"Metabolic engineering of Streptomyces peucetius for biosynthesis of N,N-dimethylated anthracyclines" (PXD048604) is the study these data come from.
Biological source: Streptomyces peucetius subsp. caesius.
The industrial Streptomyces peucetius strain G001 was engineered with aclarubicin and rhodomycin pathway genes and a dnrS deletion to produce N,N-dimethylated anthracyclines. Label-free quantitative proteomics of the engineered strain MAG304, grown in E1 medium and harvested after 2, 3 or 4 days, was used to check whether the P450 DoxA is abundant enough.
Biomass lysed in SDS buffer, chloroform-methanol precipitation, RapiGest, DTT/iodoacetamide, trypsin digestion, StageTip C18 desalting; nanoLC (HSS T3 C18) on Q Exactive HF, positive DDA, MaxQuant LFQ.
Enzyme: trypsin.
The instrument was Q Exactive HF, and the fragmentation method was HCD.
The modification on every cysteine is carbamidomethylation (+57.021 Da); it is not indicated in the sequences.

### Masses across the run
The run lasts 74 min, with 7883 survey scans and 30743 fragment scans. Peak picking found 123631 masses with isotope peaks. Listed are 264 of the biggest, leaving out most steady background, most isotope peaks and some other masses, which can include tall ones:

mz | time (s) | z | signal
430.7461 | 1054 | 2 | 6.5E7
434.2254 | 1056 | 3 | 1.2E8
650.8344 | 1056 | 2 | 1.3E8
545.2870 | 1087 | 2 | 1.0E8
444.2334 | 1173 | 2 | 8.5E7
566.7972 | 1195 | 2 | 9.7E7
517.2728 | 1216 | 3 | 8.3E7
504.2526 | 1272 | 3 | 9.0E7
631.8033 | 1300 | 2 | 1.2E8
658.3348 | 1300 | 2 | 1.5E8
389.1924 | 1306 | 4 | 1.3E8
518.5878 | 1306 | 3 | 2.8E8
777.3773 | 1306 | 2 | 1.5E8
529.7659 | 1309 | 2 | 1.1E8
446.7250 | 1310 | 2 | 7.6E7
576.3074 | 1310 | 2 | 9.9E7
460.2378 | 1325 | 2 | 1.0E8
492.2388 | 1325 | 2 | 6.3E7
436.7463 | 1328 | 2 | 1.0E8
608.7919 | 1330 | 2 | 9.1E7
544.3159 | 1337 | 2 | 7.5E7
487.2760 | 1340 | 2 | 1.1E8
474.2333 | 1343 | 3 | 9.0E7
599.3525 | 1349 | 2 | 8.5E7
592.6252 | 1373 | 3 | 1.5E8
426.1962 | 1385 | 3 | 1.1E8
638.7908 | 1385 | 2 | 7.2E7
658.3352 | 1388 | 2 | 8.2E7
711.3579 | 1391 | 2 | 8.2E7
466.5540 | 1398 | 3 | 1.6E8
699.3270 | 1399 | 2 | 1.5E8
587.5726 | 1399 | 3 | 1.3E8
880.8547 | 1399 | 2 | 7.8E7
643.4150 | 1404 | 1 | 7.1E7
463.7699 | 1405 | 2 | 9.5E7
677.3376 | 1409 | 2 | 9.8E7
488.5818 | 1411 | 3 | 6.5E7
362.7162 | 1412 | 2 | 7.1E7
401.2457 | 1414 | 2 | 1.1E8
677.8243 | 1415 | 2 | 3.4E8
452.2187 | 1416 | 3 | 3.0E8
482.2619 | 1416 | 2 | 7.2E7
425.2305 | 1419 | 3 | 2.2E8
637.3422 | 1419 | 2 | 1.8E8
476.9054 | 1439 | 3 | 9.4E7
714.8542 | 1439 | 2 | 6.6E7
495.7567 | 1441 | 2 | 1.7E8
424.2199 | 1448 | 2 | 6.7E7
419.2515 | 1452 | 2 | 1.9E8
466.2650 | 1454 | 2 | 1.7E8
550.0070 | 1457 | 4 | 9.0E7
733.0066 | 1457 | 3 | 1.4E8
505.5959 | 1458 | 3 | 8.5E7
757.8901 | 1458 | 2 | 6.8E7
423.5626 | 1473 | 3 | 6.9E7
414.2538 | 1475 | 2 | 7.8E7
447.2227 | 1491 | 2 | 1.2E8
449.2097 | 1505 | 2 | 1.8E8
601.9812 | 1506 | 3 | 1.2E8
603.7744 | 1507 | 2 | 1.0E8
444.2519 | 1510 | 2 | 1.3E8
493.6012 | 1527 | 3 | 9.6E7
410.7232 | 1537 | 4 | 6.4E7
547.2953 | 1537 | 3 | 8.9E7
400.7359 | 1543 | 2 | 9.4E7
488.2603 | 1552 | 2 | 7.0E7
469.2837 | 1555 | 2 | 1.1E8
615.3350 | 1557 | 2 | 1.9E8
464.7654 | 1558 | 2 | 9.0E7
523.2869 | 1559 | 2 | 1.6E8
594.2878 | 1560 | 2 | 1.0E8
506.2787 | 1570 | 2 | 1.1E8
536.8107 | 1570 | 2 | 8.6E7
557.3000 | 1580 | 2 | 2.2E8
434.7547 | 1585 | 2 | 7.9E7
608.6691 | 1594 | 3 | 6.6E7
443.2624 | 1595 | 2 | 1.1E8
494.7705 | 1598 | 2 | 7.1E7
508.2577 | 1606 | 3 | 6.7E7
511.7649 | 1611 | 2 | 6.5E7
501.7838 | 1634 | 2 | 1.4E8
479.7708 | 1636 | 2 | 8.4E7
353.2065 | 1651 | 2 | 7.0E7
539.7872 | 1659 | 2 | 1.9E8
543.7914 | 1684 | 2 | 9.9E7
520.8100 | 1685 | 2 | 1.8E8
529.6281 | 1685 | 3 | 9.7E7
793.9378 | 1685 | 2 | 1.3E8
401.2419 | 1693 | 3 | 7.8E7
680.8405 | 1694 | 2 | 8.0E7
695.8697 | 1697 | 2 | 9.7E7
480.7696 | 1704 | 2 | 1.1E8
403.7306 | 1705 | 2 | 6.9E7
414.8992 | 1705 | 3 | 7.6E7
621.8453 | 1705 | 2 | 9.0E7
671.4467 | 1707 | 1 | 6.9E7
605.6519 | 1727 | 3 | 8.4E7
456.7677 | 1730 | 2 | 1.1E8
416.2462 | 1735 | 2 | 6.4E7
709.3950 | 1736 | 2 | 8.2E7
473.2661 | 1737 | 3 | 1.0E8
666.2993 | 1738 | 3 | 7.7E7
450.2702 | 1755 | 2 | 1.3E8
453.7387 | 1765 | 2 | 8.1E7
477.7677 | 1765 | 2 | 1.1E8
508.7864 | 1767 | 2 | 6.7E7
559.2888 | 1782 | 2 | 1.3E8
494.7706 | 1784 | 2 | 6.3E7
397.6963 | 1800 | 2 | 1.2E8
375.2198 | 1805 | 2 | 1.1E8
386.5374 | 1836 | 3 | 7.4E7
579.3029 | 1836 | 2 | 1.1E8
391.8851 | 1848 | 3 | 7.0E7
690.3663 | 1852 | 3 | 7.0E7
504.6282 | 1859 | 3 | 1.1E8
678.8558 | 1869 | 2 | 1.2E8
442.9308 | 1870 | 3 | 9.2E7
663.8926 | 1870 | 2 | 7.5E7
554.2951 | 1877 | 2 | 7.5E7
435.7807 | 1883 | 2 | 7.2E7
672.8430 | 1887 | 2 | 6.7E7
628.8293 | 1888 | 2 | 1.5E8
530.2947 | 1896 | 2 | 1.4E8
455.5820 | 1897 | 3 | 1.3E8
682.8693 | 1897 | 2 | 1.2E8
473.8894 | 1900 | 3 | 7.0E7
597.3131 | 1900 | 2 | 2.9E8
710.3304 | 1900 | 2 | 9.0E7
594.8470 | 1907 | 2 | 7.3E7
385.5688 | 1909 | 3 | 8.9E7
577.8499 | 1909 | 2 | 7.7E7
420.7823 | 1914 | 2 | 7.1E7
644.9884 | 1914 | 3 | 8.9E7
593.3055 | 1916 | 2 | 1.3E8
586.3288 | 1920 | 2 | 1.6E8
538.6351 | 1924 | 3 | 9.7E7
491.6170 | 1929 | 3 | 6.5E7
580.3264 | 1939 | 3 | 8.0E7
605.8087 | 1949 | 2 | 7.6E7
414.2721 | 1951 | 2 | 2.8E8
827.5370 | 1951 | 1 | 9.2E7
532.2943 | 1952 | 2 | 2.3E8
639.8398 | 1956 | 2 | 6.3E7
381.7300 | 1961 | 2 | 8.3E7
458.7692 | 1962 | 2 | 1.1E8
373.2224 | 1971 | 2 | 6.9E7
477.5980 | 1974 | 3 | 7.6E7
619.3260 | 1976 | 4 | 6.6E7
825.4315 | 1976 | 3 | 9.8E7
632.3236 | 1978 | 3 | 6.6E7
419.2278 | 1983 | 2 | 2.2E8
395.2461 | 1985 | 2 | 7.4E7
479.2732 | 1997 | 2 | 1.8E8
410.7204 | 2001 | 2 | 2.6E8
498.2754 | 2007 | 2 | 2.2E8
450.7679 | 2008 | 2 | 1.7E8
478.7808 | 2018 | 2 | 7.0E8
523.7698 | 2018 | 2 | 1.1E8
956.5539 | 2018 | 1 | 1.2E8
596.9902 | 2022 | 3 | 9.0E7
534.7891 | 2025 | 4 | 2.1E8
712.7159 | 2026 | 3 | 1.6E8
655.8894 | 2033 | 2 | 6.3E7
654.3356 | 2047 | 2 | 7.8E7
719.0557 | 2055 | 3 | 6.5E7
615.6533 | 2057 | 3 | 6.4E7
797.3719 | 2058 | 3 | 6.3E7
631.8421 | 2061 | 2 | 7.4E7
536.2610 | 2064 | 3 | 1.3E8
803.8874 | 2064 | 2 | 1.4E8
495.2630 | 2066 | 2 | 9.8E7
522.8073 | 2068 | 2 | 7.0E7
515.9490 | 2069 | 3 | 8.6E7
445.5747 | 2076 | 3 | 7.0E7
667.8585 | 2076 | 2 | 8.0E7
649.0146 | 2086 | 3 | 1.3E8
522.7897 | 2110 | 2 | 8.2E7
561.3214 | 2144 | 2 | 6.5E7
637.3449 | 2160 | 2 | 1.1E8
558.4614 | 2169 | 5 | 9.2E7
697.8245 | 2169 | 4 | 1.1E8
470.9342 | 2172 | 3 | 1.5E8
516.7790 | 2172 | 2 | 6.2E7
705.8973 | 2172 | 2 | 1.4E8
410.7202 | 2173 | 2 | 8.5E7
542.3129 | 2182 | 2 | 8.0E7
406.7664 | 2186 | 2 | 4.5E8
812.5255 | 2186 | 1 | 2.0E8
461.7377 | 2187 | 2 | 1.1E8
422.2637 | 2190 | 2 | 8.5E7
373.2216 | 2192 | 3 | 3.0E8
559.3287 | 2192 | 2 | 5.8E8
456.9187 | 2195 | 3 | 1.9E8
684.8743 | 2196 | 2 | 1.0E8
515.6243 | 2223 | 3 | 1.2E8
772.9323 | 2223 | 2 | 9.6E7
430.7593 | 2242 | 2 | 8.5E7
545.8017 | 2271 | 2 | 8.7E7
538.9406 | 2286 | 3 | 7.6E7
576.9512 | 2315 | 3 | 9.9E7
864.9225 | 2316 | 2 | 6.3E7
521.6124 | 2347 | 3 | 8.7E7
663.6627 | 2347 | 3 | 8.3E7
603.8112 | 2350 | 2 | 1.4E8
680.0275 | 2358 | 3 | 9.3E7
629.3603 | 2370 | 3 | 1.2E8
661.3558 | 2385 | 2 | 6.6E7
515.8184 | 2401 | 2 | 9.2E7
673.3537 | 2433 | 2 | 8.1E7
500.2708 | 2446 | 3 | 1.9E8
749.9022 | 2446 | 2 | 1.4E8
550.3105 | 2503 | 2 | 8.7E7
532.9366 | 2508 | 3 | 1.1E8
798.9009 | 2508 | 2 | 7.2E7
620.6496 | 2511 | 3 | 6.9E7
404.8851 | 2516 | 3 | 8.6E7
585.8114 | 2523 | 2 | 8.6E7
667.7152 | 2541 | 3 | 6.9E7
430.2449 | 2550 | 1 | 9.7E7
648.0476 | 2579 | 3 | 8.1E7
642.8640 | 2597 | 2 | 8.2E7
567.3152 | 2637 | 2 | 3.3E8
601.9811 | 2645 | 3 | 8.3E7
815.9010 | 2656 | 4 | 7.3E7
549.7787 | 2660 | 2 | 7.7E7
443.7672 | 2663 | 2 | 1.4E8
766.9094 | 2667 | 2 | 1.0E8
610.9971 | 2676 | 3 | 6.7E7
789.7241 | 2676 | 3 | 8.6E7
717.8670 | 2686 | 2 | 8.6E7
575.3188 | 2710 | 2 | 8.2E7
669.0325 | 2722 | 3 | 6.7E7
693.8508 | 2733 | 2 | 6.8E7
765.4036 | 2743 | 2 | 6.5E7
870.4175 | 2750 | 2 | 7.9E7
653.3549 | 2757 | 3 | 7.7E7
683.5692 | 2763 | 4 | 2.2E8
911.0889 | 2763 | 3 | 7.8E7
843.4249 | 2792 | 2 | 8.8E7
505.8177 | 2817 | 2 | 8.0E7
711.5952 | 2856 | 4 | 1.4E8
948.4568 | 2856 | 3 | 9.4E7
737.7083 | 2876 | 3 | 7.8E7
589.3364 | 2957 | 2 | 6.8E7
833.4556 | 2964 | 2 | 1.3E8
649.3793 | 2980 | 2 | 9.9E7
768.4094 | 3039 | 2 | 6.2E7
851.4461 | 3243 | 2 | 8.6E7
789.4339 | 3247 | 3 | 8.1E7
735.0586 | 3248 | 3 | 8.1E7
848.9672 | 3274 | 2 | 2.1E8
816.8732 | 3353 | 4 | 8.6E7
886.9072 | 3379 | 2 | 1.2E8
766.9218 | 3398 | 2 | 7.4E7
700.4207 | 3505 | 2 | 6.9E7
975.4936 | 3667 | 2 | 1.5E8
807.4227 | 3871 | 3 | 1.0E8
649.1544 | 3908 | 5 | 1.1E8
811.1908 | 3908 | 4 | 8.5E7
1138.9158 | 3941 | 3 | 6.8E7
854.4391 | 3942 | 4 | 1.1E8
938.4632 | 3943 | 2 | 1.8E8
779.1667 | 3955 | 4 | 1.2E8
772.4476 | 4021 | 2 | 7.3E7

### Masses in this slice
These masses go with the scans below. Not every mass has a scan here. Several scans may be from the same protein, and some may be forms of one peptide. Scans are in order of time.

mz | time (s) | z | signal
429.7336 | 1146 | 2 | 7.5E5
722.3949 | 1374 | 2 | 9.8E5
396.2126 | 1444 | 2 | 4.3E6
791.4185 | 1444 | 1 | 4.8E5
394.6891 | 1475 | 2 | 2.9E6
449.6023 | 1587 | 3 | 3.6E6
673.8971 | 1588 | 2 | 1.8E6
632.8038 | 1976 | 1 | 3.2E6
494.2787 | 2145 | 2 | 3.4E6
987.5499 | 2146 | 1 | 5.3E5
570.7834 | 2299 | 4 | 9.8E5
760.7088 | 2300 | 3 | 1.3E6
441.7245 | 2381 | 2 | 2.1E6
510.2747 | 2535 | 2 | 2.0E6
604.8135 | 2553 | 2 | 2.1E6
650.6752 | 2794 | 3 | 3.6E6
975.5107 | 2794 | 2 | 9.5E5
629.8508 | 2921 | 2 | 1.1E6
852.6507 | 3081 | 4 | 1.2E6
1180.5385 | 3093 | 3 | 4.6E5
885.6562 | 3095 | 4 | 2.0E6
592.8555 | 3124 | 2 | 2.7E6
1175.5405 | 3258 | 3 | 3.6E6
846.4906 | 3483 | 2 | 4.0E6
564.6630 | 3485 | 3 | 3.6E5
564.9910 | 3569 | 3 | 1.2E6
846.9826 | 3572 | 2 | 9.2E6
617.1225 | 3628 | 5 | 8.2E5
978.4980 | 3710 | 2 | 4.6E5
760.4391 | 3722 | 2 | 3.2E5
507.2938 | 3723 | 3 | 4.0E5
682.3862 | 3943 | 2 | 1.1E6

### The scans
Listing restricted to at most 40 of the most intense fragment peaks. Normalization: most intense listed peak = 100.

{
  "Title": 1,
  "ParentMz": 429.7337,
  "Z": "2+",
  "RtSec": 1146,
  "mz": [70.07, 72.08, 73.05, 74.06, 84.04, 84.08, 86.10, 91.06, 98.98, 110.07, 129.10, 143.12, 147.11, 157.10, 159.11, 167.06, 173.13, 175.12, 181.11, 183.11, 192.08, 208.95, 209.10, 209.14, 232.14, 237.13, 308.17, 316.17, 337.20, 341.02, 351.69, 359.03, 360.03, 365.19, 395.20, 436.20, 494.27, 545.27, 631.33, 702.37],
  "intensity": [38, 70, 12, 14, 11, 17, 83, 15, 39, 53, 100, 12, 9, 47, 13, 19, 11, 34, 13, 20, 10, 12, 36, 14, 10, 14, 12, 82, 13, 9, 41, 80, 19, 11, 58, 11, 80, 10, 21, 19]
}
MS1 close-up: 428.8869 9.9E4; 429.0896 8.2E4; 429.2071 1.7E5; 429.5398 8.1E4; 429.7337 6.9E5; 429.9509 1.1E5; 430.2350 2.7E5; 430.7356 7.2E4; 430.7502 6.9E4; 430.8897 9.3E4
Peak assignments: 175.12 [y1 +R] | 232.14 [y2 +G] | 395.20 [y3 +Y] | 494.27 [y4 +V] | 631.33 [y5 +H] | 316.17 [y5++] | 702.37 [y6 +A] | 351.69 [y6++] | 157.10 [b2 +GV] | 365.19 [b4 +AH] | 129.10 [a2] | 337.20 [a4] | 181.11 [AH-CO internal] | 209.10 [AH internal] | 209.14 [HV-CO internal] | 237.13 [HV internal] | 308.17 [VAH internal] | 72.08 [imm(V)] | 110.07 [imm(H)]
Peptide call: GVAHVYGR (prob. 99%)
From: NAD(P)/FAD-dependent oxidoreductase (OGH68_17245, A0ABY6IB34)

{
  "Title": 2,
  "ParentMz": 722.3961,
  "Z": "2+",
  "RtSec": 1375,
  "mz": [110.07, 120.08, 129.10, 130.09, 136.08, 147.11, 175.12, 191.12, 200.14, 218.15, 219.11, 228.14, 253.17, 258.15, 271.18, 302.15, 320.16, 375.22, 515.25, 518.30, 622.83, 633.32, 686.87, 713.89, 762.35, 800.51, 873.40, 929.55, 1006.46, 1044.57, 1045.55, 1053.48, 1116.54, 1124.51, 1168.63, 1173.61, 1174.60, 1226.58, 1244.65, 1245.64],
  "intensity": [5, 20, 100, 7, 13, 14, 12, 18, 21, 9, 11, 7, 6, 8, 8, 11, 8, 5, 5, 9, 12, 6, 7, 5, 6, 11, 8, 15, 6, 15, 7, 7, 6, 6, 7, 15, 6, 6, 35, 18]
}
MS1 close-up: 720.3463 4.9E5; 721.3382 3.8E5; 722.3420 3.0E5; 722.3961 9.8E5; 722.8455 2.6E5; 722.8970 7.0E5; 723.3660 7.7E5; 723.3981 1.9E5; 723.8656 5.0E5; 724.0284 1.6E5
Peak assignments: 147.11 [y1 +K] | 375.22 [y3 +VE] | 800.51 [y7] | 929.55 [y8 +E] | 1044.57 [y9 +D] | 1173.61 [y10 +E] | 1244.65 [y11 +A] | 622.83 [y11++] | 686.87 [y12++ +K] | 200.14 [b2 +AK] | 271.18 [b3 +A] | 515.25 [b5 +ED] | 1168.63 [b11] | 129.10 [y1-H2O] | 130.09 [y1-NH3] | 258.15 [y2-H2O] | 253.17 [b3-H2O] | 713.89 [precursor-NH3++]
Peptide call: AKAEDEGVRIVEK (prob. 99%)

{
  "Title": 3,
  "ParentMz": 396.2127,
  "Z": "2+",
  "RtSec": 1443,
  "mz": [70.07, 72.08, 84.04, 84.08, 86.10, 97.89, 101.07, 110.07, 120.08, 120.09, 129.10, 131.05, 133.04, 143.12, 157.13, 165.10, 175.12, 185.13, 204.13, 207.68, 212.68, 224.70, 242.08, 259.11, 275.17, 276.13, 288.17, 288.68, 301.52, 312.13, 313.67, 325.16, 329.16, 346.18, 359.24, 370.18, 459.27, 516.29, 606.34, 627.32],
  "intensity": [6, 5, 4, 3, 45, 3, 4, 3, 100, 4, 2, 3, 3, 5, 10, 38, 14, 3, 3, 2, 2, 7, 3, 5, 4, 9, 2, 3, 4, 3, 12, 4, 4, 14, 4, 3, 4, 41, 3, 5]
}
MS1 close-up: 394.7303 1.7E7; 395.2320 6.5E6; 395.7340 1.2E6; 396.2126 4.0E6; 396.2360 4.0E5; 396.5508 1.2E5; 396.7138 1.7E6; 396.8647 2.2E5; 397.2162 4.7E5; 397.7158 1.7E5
Peak assignments: 175.12 [y1 +R] | 346.18 [y3 +GN] | 459.27 [y4 +I] | 516.29 [y5 +G] | 276.13 [b2 +FQ] | 329.16 [y3-NH3] | 627.32 [y6-NH3] | 259.11 [b2-NH3] | 84.04 [imm(Q-NH3)] | 86.10 [imm(L/I)] | 101.07 [imm(Q)] | 120.08 [imm(F)]
Peptide call: FQGIGNR (prob. 95%)
From: ATP-dependent 6-phosphofructokinase (pfkA, A0ABY6IBV3)

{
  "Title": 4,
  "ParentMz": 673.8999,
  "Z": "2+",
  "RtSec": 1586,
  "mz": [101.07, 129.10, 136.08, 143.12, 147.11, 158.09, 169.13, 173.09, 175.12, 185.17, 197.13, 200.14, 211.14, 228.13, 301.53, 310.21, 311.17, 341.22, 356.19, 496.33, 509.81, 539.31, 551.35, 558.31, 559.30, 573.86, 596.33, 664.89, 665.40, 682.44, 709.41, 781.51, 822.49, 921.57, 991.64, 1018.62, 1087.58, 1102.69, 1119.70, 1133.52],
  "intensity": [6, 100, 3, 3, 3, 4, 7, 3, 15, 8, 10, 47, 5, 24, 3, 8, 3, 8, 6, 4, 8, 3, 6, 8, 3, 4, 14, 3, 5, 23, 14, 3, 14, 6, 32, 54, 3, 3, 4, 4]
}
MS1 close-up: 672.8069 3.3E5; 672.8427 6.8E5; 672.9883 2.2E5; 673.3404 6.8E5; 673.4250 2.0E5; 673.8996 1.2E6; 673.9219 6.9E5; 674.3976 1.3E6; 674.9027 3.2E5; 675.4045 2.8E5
Peak assignments: 175.12 [y1 +R] | 596.33 [y5] | 709.41 [y6 +L] | 822.49 [y7 +I] | 921.57 [y8 +V] | 1018.62 [y9 +P] | 509.81 [y9++] | 573.86 [y10++ +K] | 158.09 [y1-NH3] | 311.17 [b3-H2O] | 173.09 [a2] | 664.89 [precursor-H2O++] | 310.21 [PVI internal] | 101.07 [imm(Q)]
Peptide call: EAKPVILGHVQR (prob. 99%)
From: ATP-dependent 6-phosphofructokinase (pfkA, A0ABY6IBV3)

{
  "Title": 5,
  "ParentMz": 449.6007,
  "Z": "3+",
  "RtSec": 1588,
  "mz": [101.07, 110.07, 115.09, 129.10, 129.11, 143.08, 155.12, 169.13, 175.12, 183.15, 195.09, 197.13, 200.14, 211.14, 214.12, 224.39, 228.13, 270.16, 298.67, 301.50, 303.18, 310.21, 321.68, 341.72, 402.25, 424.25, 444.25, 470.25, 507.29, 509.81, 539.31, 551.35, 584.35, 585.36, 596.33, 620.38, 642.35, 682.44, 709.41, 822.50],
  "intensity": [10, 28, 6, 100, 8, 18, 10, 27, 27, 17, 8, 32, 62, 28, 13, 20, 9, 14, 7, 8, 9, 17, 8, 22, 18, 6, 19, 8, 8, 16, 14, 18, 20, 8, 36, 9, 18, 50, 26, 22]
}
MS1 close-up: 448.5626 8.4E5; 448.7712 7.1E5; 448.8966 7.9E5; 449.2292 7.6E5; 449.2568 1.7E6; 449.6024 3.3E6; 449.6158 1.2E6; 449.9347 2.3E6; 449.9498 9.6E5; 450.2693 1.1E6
Same neutral mass as scan 4, at another charge and at about the same time. The peaks in common include scan 4's y1, y5, y6, y7 and y9++.
Peak assignments: 175.12 [y1 +R] | 303.18 [y2 +Q] | 402.25 [y3 +V] | 539.31 [y4 +H] | 270.16 [y4++] | 596.33 [y5 +G] | 298.67 [y5++] | 709.41 [y6 +L] | 822.50 [y7 +I] | 509.81 [y9++ +PV] | 507.29 [b5-H2O] | 620.38 [b6-H2O] | 310.21 [PVI internal] | 101.07 [imm(Q)] | 110.07 [imm(H)] | 129.11 [imm(R)]
Peptide call: EAKPVILGHVQR (prob. 90%)
From: ATP-dependent 6-phosphofructokinase (pfkA, A0ABY6IBV3)

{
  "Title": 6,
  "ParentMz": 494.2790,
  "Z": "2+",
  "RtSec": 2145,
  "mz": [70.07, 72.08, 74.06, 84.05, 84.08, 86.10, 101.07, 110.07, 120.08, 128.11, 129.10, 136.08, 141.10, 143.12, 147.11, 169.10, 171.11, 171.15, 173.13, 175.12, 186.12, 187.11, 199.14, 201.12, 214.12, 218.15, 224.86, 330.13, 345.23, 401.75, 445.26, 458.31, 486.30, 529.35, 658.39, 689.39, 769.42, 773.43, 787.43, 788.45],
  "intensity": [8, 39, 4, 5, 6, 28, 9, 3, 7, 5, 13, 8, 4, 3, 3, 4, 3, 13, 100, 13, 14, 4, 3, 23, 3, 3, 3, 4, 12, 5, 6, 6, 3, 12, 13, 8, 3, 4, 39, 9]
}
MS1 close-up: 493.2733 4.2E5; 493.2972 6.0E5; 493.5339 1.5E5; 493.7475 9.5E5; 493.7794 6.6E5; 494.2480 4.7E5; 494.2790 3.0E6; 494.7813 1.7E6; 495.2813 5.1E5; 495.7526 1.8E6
Peak assignments: 175.12 [y1 +R] | 458.31 [y4 +IGL] | 529.35 [y5 +A] | 658.39 [y6 +E] | 787.43 [y7 +E] | 201.12 [b2 +TV] | 769.42 [y7-H2O] | 74.06 [a1] | 173.13 [a2] | 143.12 [IG-CO internal] | 171.11 [IG internal] | 330.13 [EEA internal] | 72.08 [imm(V)] | 84.05 [imm(E-H2O)] | 86.10 [imm(L/I)]
Peptide call: TVEEAIGLR (prob. 99%)
From: NAD(P)/FAD-dependent oxidoreductase (OGH68_17245, A0ABY6IB34)

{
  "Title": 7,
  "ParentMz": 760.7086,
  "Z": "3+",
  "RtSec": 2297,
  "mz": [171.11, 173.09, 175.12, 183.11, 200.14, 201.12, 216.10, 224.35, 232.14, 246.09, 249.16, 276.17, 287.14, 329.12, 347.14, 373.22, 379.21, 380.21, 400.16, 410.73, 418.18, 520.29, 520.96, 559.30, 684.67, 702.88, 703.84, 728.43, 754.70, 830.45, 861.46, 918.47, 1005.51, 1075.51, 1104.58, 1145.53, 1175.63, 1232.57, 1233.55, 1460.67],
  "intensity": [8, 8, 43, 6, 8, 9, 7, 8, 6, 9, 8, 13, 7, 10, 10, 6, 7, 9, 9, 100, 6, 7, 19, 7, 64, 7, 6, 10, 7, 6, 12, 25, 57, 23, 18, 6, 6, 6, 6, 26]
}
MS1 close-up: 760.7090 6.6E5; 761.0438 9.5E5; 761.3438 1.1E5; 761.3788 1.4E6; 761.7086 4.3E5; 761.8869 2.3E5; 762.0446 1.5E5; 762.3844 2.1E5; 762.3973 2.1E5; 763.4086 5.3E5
Peak assignments: 175.12 [y1 +R] | 276.17 [y2 +T] | 373.22 [y3 +P] | 520.29 [y4 +F] | 410.73 [y7++ +GSR] | 702.88 [y13++] | 684.67 [y18+++] | 1145.53 [b10] | 1460.67 [b13 +LSD] | 559.30 [y10-H2O++] | 1075.51 [y19-NH3++] | 201.12 [a2] | 754.70 [precursor-H2O+++] | 171.11 [VA internal]
Peptide call: LDSCEDRVAVLSDGSRFPTR (prob. 90%)
From: NAD(P)/FAD-dependent oxidoreductase (OGH68_17245, A0ABY6IB34)

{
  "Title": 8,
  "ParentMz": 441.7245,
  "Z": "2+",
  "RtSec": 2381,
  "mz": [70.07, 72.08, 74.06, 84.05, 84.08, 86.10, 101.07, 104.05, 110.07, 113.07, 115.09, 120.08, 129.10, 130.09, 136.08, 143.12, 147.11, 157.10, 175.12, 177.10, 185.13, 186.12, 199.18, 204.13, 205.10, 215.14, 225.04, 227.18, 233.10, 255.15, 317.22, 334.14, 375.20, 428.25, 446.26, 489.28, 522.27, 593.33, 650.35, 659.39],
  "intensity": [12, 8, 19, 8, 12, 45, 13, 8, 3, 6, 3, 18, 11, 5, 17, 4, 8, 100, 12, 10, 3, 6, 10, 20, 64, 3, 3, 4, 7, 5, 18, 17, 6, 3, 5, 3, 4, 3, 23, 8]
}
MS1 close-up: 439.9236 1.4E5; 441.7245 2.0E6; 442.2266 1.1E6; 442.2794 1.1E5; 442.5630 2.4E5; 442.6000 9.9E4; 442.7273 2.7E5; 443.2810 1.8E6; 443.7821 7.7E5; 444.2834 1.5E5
Peak assignments: 147.11 [y1 +K] | 204.13 [y2 +G] | 317.22 [y3 +L] | 446.26 [y4 +E] | 593.33 [y5 +F] | 650.35 [y6 +G] | 233.10 [b2 +TM] | 129.10 [y1-H2O] | 130.09 [y1-NH3] | 186.12 [y2-H2O] | 428.25 [y4-H2O] | 74.06 [a1] | 205.10 [a2] | 334.14 [GFE internal] | 84.05 [imm(E-H2O)] | 84.08 [imm(K-NH3)] | 86.10 [imm(L/I)] | 104.05 [imm(M)] | 120.08 [imm(F)]
Peptide call: TMGFELGK (prob. 99%)

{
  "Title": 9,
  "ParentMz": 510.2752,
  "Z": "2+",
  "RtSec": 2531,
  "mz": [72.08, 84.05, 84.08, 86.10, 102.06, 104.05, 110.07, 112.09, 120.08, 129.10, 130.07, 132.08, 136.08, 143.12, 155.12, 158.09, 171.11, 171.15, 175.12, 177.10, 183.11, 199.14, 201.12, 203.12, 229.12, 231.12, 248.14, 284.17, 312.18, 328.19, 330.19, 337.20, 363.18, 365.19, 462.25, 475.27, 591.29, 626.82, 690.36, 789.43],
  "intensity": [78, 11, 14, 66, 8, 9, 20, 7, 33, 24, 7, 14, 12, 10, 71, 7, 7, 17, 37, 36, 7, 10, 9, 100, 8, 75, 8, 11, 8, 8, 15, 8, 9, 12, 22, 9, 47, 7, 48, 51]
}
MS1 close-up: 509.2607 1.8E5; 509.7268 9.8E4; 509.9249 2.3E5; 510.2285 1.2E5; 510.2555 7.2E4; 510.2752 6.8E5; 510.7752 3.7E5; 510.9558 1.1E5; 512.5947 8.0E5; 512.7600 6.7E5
Peak assignments: 175.12 [y1 +R] | 363.18 [y3 +MG] | 462.25 [y4 +V] | 591.29 [y5 +E] | 690.36 [y6 +V] | 789.43 [y7 +V] | 231.12 [b2 +VM] | 330.19 [b3 +V] | 158.09 [y1-NH3] | 203.12 [a2] | 171.15 [VV-CO internal] | 199.14 [VV internal] | 201.12 [VE-CO internal] | 229.12 [VE internal] | 328.19 [VVE internal] | 72.08 [imm(V)] | 84.05 [imm(E-H2O)] | 102.06 [imm(E)] | 104.05 [imm(M)] | 112.09 [imm(R-NH3)]
Peptide call: VMVVEVMGR (prob. 99%)
From: ATP-dependent 6-phosphofructokinase (pfkA, A0ABY6IBV3)

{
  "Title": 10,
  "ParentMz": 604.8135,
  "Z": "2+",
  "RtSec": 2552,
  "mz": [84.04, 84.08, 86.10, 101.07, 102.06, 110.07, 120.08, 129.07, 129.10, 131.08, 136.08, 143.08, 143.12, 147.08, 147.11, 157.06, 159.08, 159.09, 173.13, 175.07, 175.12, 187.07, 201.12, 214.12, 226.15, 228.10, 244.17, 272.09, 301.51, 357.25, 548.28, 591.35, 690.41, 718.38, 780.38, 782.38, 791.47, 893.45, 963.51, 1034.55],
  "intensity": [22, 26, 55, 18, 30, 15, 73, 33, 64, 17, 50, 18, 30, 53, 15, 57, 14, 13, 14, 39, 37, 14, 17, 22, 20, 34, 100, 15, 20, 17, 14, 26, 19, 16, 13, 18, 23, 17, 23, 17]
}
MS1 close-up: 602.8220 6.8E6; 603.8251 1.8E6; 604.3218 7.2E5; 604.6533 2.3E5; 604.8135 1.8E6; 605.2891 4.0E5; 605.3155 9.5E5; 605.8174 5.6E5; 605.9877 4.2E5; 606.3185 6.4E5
Peak assignments: 147.11 [y1 +K] | 244.17 [y2 +P] | 357.25 [y3 +L] | 591.35 [y5 +SF] | 690.41 [y6 +V] | 791.47 [y7 +T] | 963.51 [y9 +GD] | 1034.55 [y10 +A] | 175.07 [b2 +SS] | 129.10 [y1-H2O] | 226.15 [y2-H2O] | 157.06 [b2-H2O] | 228.10 [b3-H2O] | 147.08 [a2] | 101.07 [AG-CO internal] | 129.07 [AG internal] | 131.08 [SA-CO internal] | 159.08 [SA internal] | 173.13 [TV-CO internal] | 201.12 [TV internal] | 84.08 [imm(K-NH3)] | 86.10 [imm(L/I)] | 120.08 [imm(F)]
Peptide call: SSAGDTVSFLPK (prob. 99%)

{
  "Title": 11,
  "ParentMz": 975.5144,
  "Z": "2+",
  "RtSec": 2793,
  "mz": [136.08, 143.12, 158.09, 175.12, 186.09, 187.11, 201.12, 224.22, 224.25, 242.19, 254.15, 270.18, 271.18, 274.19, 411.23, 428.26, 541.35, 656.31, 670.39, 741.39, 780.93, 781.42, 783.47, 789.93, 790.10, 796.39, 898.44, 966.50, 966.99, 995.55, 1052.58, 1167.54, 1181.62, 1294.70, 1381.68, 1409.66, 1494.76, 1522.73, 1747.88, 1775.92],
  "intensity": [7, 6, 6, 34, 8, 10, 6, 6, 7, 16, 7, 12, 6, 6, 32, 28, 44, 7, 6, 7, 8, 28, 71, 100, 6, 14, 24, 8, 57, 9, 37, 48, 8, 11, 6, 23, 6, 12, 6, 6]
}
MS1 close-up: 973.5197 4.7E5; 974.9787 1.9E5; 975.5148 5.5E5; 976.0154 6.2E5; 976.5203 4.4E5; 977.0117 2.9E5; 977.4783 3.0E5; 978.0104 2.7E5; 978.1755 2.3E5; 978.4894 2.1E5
Peak assignments: 175.12 [y1 +R] | 274.19 [y2 +V] | 428.26 [y4 +PG] | 541.35 [y5 +L] | 670.39 [y6 +E] | 783.47 [y7 +I] | 995.55 [y9 +PD] | 1052.58 [y10 +G] | 1181.62 [y11 +E] | 1294.70 [y12 +L] | 789.93 [y14++ +QR] | 186.09 [b2 +NA] | 656.31 [b6] | 898.44 [b8 +LE] | 1167.54 [b11 +GPD] | 1409.66 [b13 +IE] | 411.23 [y4-NH3] | 780.93 [y14-H2O++] | 781.42 [y14-NH3++] | 1747.88 [y16-NH3] | 158.09 [a2] | 966.50 [precursor-H2O++] | 966.99 [precursor-NH3++] | 254.15 [PGV internal]
Peptide call: NAADQRLEGPDIELPGVR (prob. 90%)

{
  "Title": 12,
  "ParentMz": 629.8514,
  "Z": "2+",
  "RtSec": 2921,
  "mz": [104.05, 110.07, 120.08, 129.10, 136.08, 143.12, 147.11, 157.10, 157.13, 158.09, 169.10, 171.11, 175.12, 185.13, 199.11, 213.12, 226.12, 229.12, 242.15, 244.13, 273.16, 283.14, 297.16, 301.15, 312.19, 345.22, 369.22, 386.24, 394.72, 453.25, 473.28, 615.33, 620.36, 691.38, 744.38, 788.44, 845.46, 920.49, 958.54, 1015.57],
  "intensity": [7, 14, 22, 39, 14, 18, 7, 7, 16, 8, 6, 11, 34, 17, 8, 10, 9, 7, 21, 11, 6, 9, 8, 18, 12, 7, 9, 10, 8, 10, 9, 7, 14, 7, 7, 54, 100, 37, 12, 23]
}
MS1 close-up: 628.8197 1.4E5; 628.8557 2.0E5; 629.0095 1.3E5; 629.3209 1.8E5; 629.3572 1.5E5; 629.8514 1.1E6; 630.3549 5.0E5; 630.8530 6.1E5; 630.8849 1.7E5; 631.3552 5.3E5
Peak assignments: 175.12 [y1 +R] | 345.22 [y3 +GL] | 473.28 [y4 +Q] | 620.36 [y5 +F] | 691.38 [y6 +A] | 788.44 [y7 +P] | 394.72 [y7++] | 845.46 [y8 +G] | 958.54 [y9 +L] | 1015.57 [y10 +G] | 244.13 [b3 +SGV] | 301.15 [b4 +G] | 158.09 [y1-NH3] | 226.12 [b3-H2O] | 283.14 [b4-H2O] | 453.25 [b6-H2O] | 273.16 [a4] | 129.10 [GV-CO internal] | 143.12 [GL-CO internal] | 157.10 [GV internal] | 169.10 [PA internal] | 171.11 [GL internal] | 120.08 [imm(F)]
Peptide call: SGVGLGPAFQGLR (prob. 99%)

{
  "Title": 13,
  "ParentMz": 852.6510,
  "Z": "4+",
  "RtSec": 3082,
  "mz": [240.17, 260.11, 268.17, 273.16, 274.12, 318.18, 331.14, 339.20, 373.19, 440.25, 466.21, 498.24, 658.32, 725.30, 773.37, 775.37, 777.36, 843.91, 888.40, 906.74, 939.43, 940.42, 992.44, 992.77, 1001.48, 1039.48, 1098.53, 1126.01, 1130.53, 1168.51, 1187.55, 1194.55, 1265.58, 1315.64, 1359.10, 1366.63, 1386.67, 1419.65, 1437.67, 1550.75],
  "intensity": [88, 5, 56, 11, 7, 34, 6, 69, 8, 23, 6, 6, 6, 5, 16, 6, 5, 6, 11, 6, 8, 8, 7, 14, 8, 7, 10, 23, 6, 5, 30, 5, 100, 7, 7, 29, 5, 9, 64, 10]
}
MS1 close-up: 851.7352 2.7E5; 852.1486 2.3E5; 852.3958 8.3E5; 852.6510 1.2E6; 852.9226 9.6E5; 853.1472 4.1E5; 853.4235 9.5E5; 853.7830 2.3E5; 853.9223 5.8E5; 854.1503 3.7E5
Peak assignments: 498.24 [y4] | 773.37 [y6 +QF] | 888.40 [y7 +D] | 1001.48 [y8 +I] | 1130.53 [y9 +E] | 1187.55 [y10 +G] | 1315.64 [y11 +K] | 658.32 [y11++] | 1386.67 [y12 +A] | 775.37 [y13++ +Y] | 1126.01 [y20++] | 1194.55 [y21++ +H] | 992.44 [y27+++] | 318.18 [b3 +FAV] | 940.42 [y16-NH3++] | 331.14 [CVA internal] | 373.19 [VIC internal] | 992.77 [y27+++ isotope]
Peptide call: FAVICVAEGAHPAEGSMEYAKGEIDQFGHER via the M+2 peak (prob. 90%)
From: ATP-dependent 6-phosphofructokinase (pfkA, A0ABY6IBV3)

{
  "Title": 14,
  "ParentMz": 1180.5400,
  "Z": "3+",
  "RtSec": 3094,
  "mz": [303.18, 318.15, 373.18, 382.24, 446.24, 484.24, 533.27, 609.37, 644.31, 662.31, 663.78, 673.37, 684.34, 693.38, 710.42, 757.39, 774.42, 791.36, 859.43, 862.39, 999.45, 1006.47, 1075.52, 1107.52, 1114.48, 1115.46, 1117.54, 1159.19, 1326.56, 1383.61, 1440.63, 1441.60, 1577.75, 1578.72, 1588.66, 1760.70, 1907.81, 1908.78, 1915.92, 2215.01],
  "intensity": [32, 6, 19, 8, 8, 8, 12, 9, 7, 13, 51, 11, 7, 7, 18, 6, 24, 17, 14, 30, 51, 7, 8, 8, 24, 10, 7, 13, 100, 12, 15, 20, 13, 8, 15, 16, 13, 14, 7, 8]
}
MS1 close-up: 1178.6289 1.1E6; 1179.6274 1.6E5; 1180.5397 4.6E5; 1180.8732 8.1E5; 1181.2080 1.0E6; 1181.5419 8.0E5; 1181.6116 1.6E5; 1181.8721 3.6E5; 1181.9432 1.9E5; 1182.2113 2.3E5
Peak assignments: 303.18 [y2 +QR] | 533.27 [y4 +TE] | 662.31 [y5 +E] | 791.36 [y6 +E] | 862.39 [y7 +A] | 999.45 [y8 +H] | 1114.48 [y9 +D] | 1326.56 [y11 +PD] | 663.78 [y11++] | 1441.60 [y12 +D] | 1588.66 [y13 +F] | 1760.70 [y15 +GD] | 1907.81 [y16 +F] | 1383.61 [y23++] | 446.24 [b4] | 673.37 [b6 +NL] | 774.42 [b7 +T] | 1107.52 [b19++] | 644.31 [y5-H2O] | 382.24 [b4-CH4SO] | 609.37 [b6-CH4SO] | 710.42 [b7-CH4SO] | 757.39 [b7-NH3] | 318.15 [M(ox)GI internal] | 484.24 [PEEK internal]
Peptide call: KM(ox)GINLTPEEKFEVFGDFDPDDHAEETEQR (prob. 99%)

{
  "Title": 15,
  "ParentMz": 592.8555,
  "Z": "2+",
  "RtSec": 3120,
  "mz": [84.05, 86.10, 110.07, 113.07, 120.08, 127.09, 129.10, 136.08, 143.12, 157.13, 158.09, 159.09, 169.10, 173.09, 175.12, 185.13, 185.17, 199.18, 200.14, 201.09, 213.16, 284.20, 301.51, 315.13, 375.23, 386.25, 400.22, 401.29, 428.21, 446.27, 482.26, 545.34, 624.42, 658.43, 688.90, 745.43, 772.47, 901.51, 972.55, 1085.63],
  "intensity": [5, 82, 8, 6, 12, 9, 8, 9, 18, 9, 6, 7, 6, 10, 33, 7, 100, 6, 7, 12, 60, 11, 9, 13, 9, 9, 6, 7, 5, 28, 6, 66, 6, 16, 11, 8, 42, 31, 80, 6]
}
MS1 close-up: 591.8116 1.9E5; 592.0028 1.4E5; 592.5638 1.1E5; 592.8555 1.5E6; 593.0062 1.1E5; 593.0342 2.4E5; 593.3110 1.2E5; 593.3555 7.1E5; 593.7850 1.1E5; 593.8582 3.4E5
Peak assignments: 175.12 [y1 +R] | 375.23 [y3 +SL] | 446.27 [y4 +A] | 545.34 [y5 +V] | 658.43 [y6 +I] | 772.47 [y7 +N] | 901.51 [y8 +E] | 972.55 [y9 +A] | 1085.63 [y10 +L] | 213.16 [b2 +VL] | 284.20 [b3 +A] | 158.09 [y1-NH3] | 185.17 [a2] | 157.13 [LA-CO internal] | 173.09 [AE-CO internal] | 185.13 [LA internal] | 201.09 [AE internal] | 315.13 [AEN internal] | 84.05 [imm(E-H2O)] | 86.10 [imm(L/I)]
Peptide call: VLAENIVASLR (prob. 99%)
From: NAD(P)/FAD-dependent oxidoreductase (OGH68_17245, A0ABY6IB34)

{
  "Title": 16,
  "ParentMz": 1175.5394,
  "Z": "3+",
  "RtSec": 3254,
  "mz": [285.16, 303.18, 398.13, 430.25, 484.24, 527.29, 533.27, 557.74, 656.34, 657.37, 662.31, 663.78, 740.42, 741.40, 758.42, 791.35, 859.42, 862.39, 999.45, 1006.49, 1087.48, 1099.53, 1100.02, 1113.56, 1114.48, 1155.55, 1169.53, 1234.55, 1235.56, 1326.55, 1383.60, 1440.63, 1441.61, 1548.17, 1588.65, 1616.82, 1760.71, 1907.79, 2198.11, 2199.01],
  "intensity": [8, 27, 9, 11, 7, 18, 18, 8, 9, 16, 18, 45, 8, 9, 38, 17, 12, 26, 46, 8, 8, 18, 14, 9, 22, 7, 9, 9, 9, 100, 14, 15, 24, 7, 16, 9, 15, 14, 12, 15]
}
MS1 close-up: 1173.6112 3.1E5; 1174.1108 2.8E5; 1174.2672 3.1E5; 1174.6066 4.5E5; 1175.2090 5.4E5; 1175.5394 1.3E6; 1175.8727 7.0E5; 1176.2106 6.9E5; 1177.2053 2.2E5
Peak assignments: 303.18 [y2 +QR] | 533.27 [y4 +TE] | 662.31 [y5 +E] | 791.35 [y6 +E] | 862.39 [y7 +A] | 999.45 [y8 +H] | 1114.48 [y9 +D] | 557.74 [y9++] | 1326.55 [y11 +PD] | 663.78 [y11++] | 1588.65 [y13 +FD] | 1760.71 [y15 +GD] | 1383.60 [y23++] | 430.25 [b4] | 657.37 [b6 +NL] | 758.42 [b7 +T] | 1113.56 [b10 +PEE] | 1099.53 [b19++] | 740.42 [b7-H2O] | 741.40 [b7-NH3] | 1169.53 [precursor-NH3+++] | 285.16 [GIN internal] | 484.24 [PEEK internal]
Peptide call: KMGINLTPEEKFEVFGDFDPDDHAEETEQR via the M+1 peak (prob. 99%)

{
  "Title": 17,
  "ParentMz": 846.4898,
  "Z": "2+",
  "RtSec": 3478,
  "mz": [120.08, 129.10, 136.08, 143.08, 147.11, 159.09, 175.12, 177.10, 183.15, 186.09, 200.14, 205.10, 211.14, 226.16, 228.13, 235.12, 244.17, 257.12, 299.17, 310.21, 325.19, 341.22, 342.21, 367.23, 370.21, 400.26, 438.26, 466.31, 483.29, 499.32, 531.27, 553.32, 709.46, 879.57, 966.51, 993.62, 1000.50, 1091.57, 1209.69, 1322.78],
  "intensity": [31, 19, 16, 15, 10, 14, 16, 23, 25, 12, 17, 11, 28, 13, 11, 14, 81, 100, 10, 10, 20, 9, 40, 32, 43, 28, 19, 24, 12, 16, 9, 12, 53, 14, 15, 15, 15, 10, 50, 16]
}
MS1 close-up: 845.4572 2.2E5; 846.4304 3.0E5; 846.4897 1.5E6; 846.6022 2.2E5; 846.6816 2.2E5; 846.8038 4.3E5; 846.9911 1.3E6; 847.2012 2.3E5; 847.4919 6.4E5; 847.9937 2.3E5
Peak assignments: 147.11 [y1 +K] | 244.17 [y2 +P] | 400.26 [y4 +GV] | 499.32 [y5 +V] | 709.46 [y7 +PI] | 879.57 [y9 +GL] | 993.62 [y10 +N] | 1209.69 [y12 +SE] | 1322.78 [y13 +L] | 143.08 [b2 +AA] | 257.12 [b3 +N] | 370.21 [b4 +L] | 483.29 [b5 +L] | 129.10 [y1-H2O] | 226.16 [y2-H2O] | 553.32 [y11-NH3++] | 342.21 [a4] | 183.15 [LP-CO internal] | 186.09 [AN internal] | 200.14 [NL-CO internal] | 211.14 [LP internal] | 228.13 [NL internal] | 299.17 [ANL internal] | 310.21 [PIV internal] | 341.22 [NLL internal] | 367.23 [PIVG internal]
Peptide call: AANLLSENGLPIVGVPK (prob. 99%)

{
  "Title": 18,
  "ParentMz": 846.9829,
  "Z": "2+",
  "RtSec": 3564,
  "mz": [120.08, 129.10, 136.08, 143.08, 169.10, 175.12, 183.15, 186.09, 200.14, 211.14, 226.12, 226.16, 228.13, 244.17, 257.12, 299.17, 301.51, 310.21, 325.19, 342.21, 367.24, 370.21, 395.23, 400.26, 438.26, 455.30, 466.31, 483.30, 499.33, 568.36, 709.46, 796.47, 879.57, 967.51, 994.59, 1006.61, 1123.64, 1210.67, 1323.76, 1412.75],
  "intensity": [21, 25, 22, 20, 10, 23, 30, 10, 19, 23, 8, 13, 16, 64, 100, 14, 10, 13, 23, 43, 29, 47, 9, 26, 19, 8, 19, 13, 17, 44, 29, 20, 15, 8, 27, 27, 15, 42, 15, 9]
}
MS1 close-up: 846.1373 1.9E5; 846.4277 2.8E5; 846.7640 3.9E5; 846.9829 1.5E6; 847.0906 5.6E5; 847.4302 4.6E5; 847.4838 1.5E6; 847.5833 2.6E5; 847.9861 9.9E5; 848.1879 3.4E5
Against scan 17, the neutral mass is about 0.99 Da heavier. Shared peaks include scan 17's b3, b4, b5, y2, y4, y5, y7 and y9. Moved by the same mass: scan 17's y10 to 994.59, y12 to 1210.67, y13 to 1323.76.
Peak assignments: 244.17 [y2 +PK] | 400.26 [y4 +GV] | 499.33 [y5 +V] | 709.46 [y7 +PI] | 879.57 [y9 +GL] | 994.59 [y10 +N(deam)] | 1123.64 [y11 +E] | 1210.67 [y12 +S] | 1323.76 [y13 +L] | 143.08 [b2 +AA] | 257.12 [b3 +N] | 370.21 [b4 +L] | 483.30 [b5 +L] | 129.10 [y1-H2O] | 226.16 [y2-H2O] | 342.21 [a4] | 455.30 [a5] | 183.15 [LP-CO internal] | 186.09 [AN internal] | 200.14 [NL-CO internal] | 211.14 [LP internal] | 228.13 [NL internal] | 299.17 [ANL internal] | 310.21 [PIV internal] | 367.24 [PIVG internal]
Peptide call: AANLLSEN(deam)GLPIVGVPK (prob. 99%)

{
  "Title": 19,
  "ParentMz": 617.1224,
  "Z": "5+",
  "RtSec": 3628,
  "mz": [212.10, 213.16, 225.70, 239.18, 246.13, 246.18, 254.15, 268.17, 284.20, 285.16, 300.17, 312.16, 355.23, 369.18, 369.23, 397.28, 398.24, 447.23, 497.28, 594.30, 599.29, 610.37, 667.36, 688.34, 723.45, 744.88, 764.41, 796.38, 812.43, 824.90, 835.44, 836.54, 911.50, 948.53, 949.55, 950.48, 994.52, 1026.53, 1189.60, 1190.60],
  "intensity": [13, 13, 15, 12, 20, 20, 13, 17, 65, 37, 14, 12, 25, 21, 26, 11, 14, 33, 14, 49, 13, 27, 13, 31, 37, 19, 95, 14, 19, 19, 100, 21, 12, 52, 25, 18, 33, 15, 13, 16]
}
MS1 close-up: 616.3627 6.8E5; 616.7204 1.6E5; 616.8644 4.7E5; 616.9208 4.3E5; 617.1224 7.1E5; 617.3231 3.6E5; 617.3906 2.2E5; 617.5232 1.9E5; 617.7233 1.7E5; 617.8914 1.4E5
Peak assignments: none
Peptide call: no confident match
Some peaks fit a peptide that may have been co-isolated: LAVLAGIFGSQR/2 at m/z 616.36, with 284.20 [b3] | 397.28 [b4] | 447.23 [y4] | 594.30 [y5] | 764.41 [y7] | 835.44 [y8] | 948.53 [y9]

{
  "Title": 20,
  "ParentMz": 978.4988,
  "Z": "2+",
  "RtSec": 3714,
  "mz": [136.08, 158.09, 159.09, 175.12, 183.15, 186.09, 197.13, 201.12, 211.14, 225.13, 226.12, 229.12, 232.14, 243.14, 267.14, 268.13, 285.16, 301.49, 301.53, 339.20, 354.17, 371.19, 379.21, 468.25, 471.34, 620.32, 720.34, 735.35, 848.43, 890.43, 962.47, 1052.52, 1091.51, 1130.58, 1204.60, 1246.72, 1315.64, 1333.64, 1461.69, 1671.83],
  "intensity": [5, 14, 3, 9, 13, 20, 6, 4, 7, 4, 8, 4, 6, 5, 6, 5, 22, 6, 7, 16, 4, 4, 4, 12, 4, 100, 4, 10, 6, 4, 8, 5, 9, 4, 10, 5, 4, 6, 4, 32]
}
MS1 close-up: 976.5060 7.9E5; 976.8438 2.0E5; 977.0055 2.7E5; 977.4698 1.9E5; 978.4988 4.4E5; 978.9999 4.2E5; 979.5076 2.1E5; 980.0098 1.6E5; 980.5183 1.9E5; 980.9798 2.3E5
Peak assignments: 175.12 [y1 +R] | 232.14 [y2 +G] | 379.21 [y3 +F] | 620.32 [y6 +PGS] | 735.35 [y7 +D] | 848.43 [y8 +L] | 962.47 [y9 +N] | 1091.51 [y10 +E] | 1204.60 [y11 +L] | 1333.64 [y12 +E] | 1461.69 [y13 +Q] | 1671.83 [y15 +PL] | 186.09 [b2 +NA] | 285.16 [b3 +V] | 1315.64 [y12-H2O] | 267.14 [b3-H2O] | 268.13 [b3-NH3] | 158.09 [a2] | 183.15 [PL-CO internal] | 197.13 [VP internal] | 201.12 [LD-CO internal] | 211.14 [PL internal] | 225.13 [EL-H2O internal] | 229.12 [LD internal] | 243.14 [EL internal] | 339.20 [PLQ internal] | 371.19 [LQE internal] | 468.25 [PLQE internal]
Peptide call: NAVPLQELENLDPGSFGR (prob. 99%)

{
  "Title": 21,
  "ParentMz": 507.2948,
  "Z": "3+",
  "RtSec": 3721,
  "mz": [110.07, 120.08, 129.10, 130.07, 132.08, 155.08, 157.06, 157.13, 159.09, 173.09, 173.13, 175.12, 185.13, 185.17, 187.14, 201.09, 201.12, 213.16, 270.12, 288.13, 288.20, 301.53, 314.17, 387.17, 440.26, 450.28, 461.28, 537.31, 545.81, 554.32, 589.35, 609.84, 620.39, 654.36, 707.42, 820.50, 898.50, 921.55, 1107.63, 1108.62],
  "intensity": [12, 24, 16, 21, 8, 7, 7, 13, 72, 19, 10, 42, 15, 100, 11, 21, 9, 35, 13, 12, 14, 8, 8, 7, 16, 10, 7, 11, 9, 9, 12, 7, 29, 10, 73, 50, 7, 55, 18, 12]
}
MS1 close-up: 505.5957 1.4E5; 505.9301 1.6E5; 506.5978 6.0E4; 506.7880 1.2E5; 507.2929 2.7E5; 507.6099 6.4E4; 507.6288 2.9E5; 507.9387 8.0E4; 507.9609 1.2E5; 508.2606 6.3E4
Peak assignments: 175.12 [y1 +R] | 450.28 [y3 +FK] | 620.39 [y5 +GL] | 707.42 [y6 +S] | 820.50 [y7 +L] | 921.55 [y8 +T] | 461.28 [y8++] | 1107.63 [y9 +W] | 554.32 [y9++] | 654.36 [y11++ +AE] | 213.16 [b2 +VL] | 545.81 [y9-NH3++] | 609.84 [y10-H2O++] | 185.17 [a2] | 157.13 [LA-CO internal] | 173.09 [AE-CO internal] | 173.13 [LS-CO internal] | 185.13 [LA internal] | 201.09 [AE internal] | 201.12 [LS internal] | 270.12 [WT-H2O internal] | 288.13 [WT internal] | 314.17 [LAE internal] | 387.17 [AEW internal] | 120.08 [imm(F)] | 159.09 [imm(W)]
Peptide call: VLAEWTLSGLFKR (prob. 99%)
From: NAD(P)/FAD-dependent oxidoreductase (OGH68_17245, A0ABY6IB34)

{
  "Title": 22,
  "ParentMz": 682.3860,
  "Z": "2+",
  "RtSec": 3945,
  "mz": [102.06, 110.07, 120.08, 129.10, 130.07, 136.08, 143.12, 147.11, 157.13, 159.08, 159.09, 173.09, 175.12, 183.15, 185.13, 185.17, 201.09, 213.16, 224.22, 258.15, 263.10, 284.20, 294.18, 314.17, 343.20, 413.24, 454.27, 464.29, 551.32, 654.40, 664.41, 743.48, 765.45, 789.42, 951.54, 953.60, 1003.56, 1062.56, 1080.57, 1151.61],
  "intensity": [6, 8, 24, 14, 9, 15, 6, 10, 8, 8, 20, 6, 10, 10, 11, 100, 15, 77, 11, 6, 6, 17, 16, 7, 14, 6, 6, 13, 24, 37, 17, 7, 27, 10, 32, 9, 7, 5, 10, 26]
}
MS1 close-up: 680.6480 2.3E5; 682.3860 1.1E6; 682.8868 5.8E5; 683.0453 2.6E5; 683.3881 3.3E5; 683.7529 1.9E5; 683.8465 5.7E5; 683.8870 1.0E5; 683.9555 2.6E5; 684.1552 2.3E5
Against scan 21, the neutral mass is about 156.11 Da lighter. Shared peaks include that scan's b2. Shifted by that mass: scan 21's y3 to 294.18 (y2 here), y5 to 464.29 (y4 here), y6 to 551.32 (y5 here), y7 to 664.41 (y6 here), y8 to 765.45 (y7 here).
Peak assignments: 147.11 [y1 +K] | 294.18 [y2 +F] | 464.29 [y4 +GL] | 551.32 [y5 +S] | 664.41 [y6 +L] | 765.45 [y7 +T] | 951.54 [y8 +W] | 1080.57 [y9 +E] | 1151.61 [y10 +A] | 213.16 [b2 +VL] | 284.20 [b3 +A] | 413.24 [b4 +E] | 129.10 [y1-H2O] | 1062.56 [y9-H2O] | 185.17 [a2] | 157.13 [LA-CO internal] | 173.09 [AE-CO internal] | 185.13 [LA internal] | 201.09 [AE internal] | 258.15 [LSG internal] | 314.17 [LAE internal] | 102.06 [imm(E)] | 120.08 [imm(F)] | 159.09 [imm(W)]
Peptide call: VLAEWTLSGLFK (prob. 99%)
From: NAD(P)/FAD-dependent oxidoreductase (OGH68_17245, A0ABY6IB34)

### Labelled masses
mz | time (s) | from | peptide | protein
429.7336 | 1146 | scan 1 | GVAHVYGR | NAD(P)/FAD-dependent oxidoreductase (A0ABY6IB34)
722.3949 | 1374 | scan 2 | AKAEDEGVRIVEK | -
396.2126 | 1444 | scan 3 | FQGIGNR | pfkA
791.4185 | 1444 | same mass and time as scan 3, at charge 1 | FQGIGNR | pfkA
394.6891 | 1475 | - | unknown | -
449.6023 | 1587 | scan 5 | EAKPVILGHVQR | pfkA
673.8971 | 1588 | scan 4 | EAKPVILGHVQR | pfkA
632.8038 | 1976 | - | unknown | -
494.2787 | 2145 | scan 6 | TVEEAIGLR | NAD(P)/FAD-dependent oxidoreductase (A0ABY6IB34)
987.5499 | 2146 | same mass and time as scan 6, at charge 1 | TVEEAIGLR | NAD(P)/FAD-dependent oxidoreductase (A0ABY6IB34)
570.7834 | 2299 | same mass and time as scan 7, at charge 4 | LDSCEDRVAVLSDGSRFPTR | NAD(P)/FAD-dependent oxidoreductase (A0ABY6IB34)
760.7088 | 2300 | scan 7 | LDSCEDRVAVLSDGSRFPTR | NAD(P)/FAD-dependent oxidoreductase (A0ABY6IB34)
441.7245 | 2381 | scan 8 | TMGFELGK | -
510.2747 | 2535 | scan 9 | VMVVEVMGR | pfkA
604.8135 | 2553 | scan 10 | SSAGDTVSFLPK | -
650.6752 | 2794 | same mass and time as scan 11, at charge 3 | NAADQRLEGPDIELPGVR | -
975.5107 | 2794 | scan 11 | NAADQRLEGPDIELPGVR | -
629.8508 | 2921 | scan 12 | SGVGLGPAFQGLR | -
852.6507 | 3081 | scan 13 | FAVICVAEGAHPAEGSMEYAKGEIDQFGHER via the M+2 peak | pfkA
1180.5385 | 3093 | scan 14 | KM(ox)GINLTPEEKFEVFGDFDPDDHAEETEQR | -
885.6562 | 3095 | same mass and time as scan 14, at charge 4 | KM(ox)GINLTPEEKFEVFGDFDPDDHAEETEQR | -
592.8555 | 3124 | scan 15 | VLAENIVASLR | NAD(P)/FAD-dependent oxidoreductase (A0ABY6IB34)
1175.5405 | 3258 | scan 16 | KMGINLTPEEKFEVFGDFDPDDHAEETEQR via the M+1 peak | -
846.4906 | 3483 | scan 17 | AANLLSENGLPIVGVPK | -
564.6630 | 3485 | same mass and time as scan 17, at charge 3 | AANLLSENGLPIVGVPK | -
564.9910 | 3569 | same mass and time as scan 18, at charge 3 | AANLLSEN(deam)GLPIVGVPK | -
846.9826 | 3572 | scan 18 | AANLLSEN(deam)GLPIVGVPK | -
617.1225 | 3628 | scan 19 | unknown | -
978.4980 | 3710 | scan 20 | NAVPLQELENLDPGSFGR | -
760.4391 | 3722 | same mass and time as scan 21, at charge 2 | VLAEWTLSGLFKR | NAD(P)/FAD-dependent oxidoreductase (A0ABY6IB34)
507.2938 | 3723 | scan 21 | VLAEWTLSGLFKR | NAD(P)/FAD-dependent oxidoreductase (A0ABY6IB34)
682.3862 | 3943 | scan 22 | VLAEWTLSGLFK | NAD(P)/FAD-dependent oxidoreductase (A0ABY6IB34)

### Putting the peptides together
- Scans 1, 6, 7, 15, 21 and 22: 6 peptides of NAD(P)/FAD-dependent oxidoreductase (OGH68_17245, A0ABY6IB34). These scans cover residues 154-162, 262-281, 356-366, 389-396 and 424-436 of its 495 residues.
- Scans 3, 4, 5, 9 and 13: 4 peptides of ATP-dependent 6-phosphofructokinase (pfkA, A0ABY6IBV3). These scans cover residues 163-171, 215-252 and 264-275 of its 341 residues.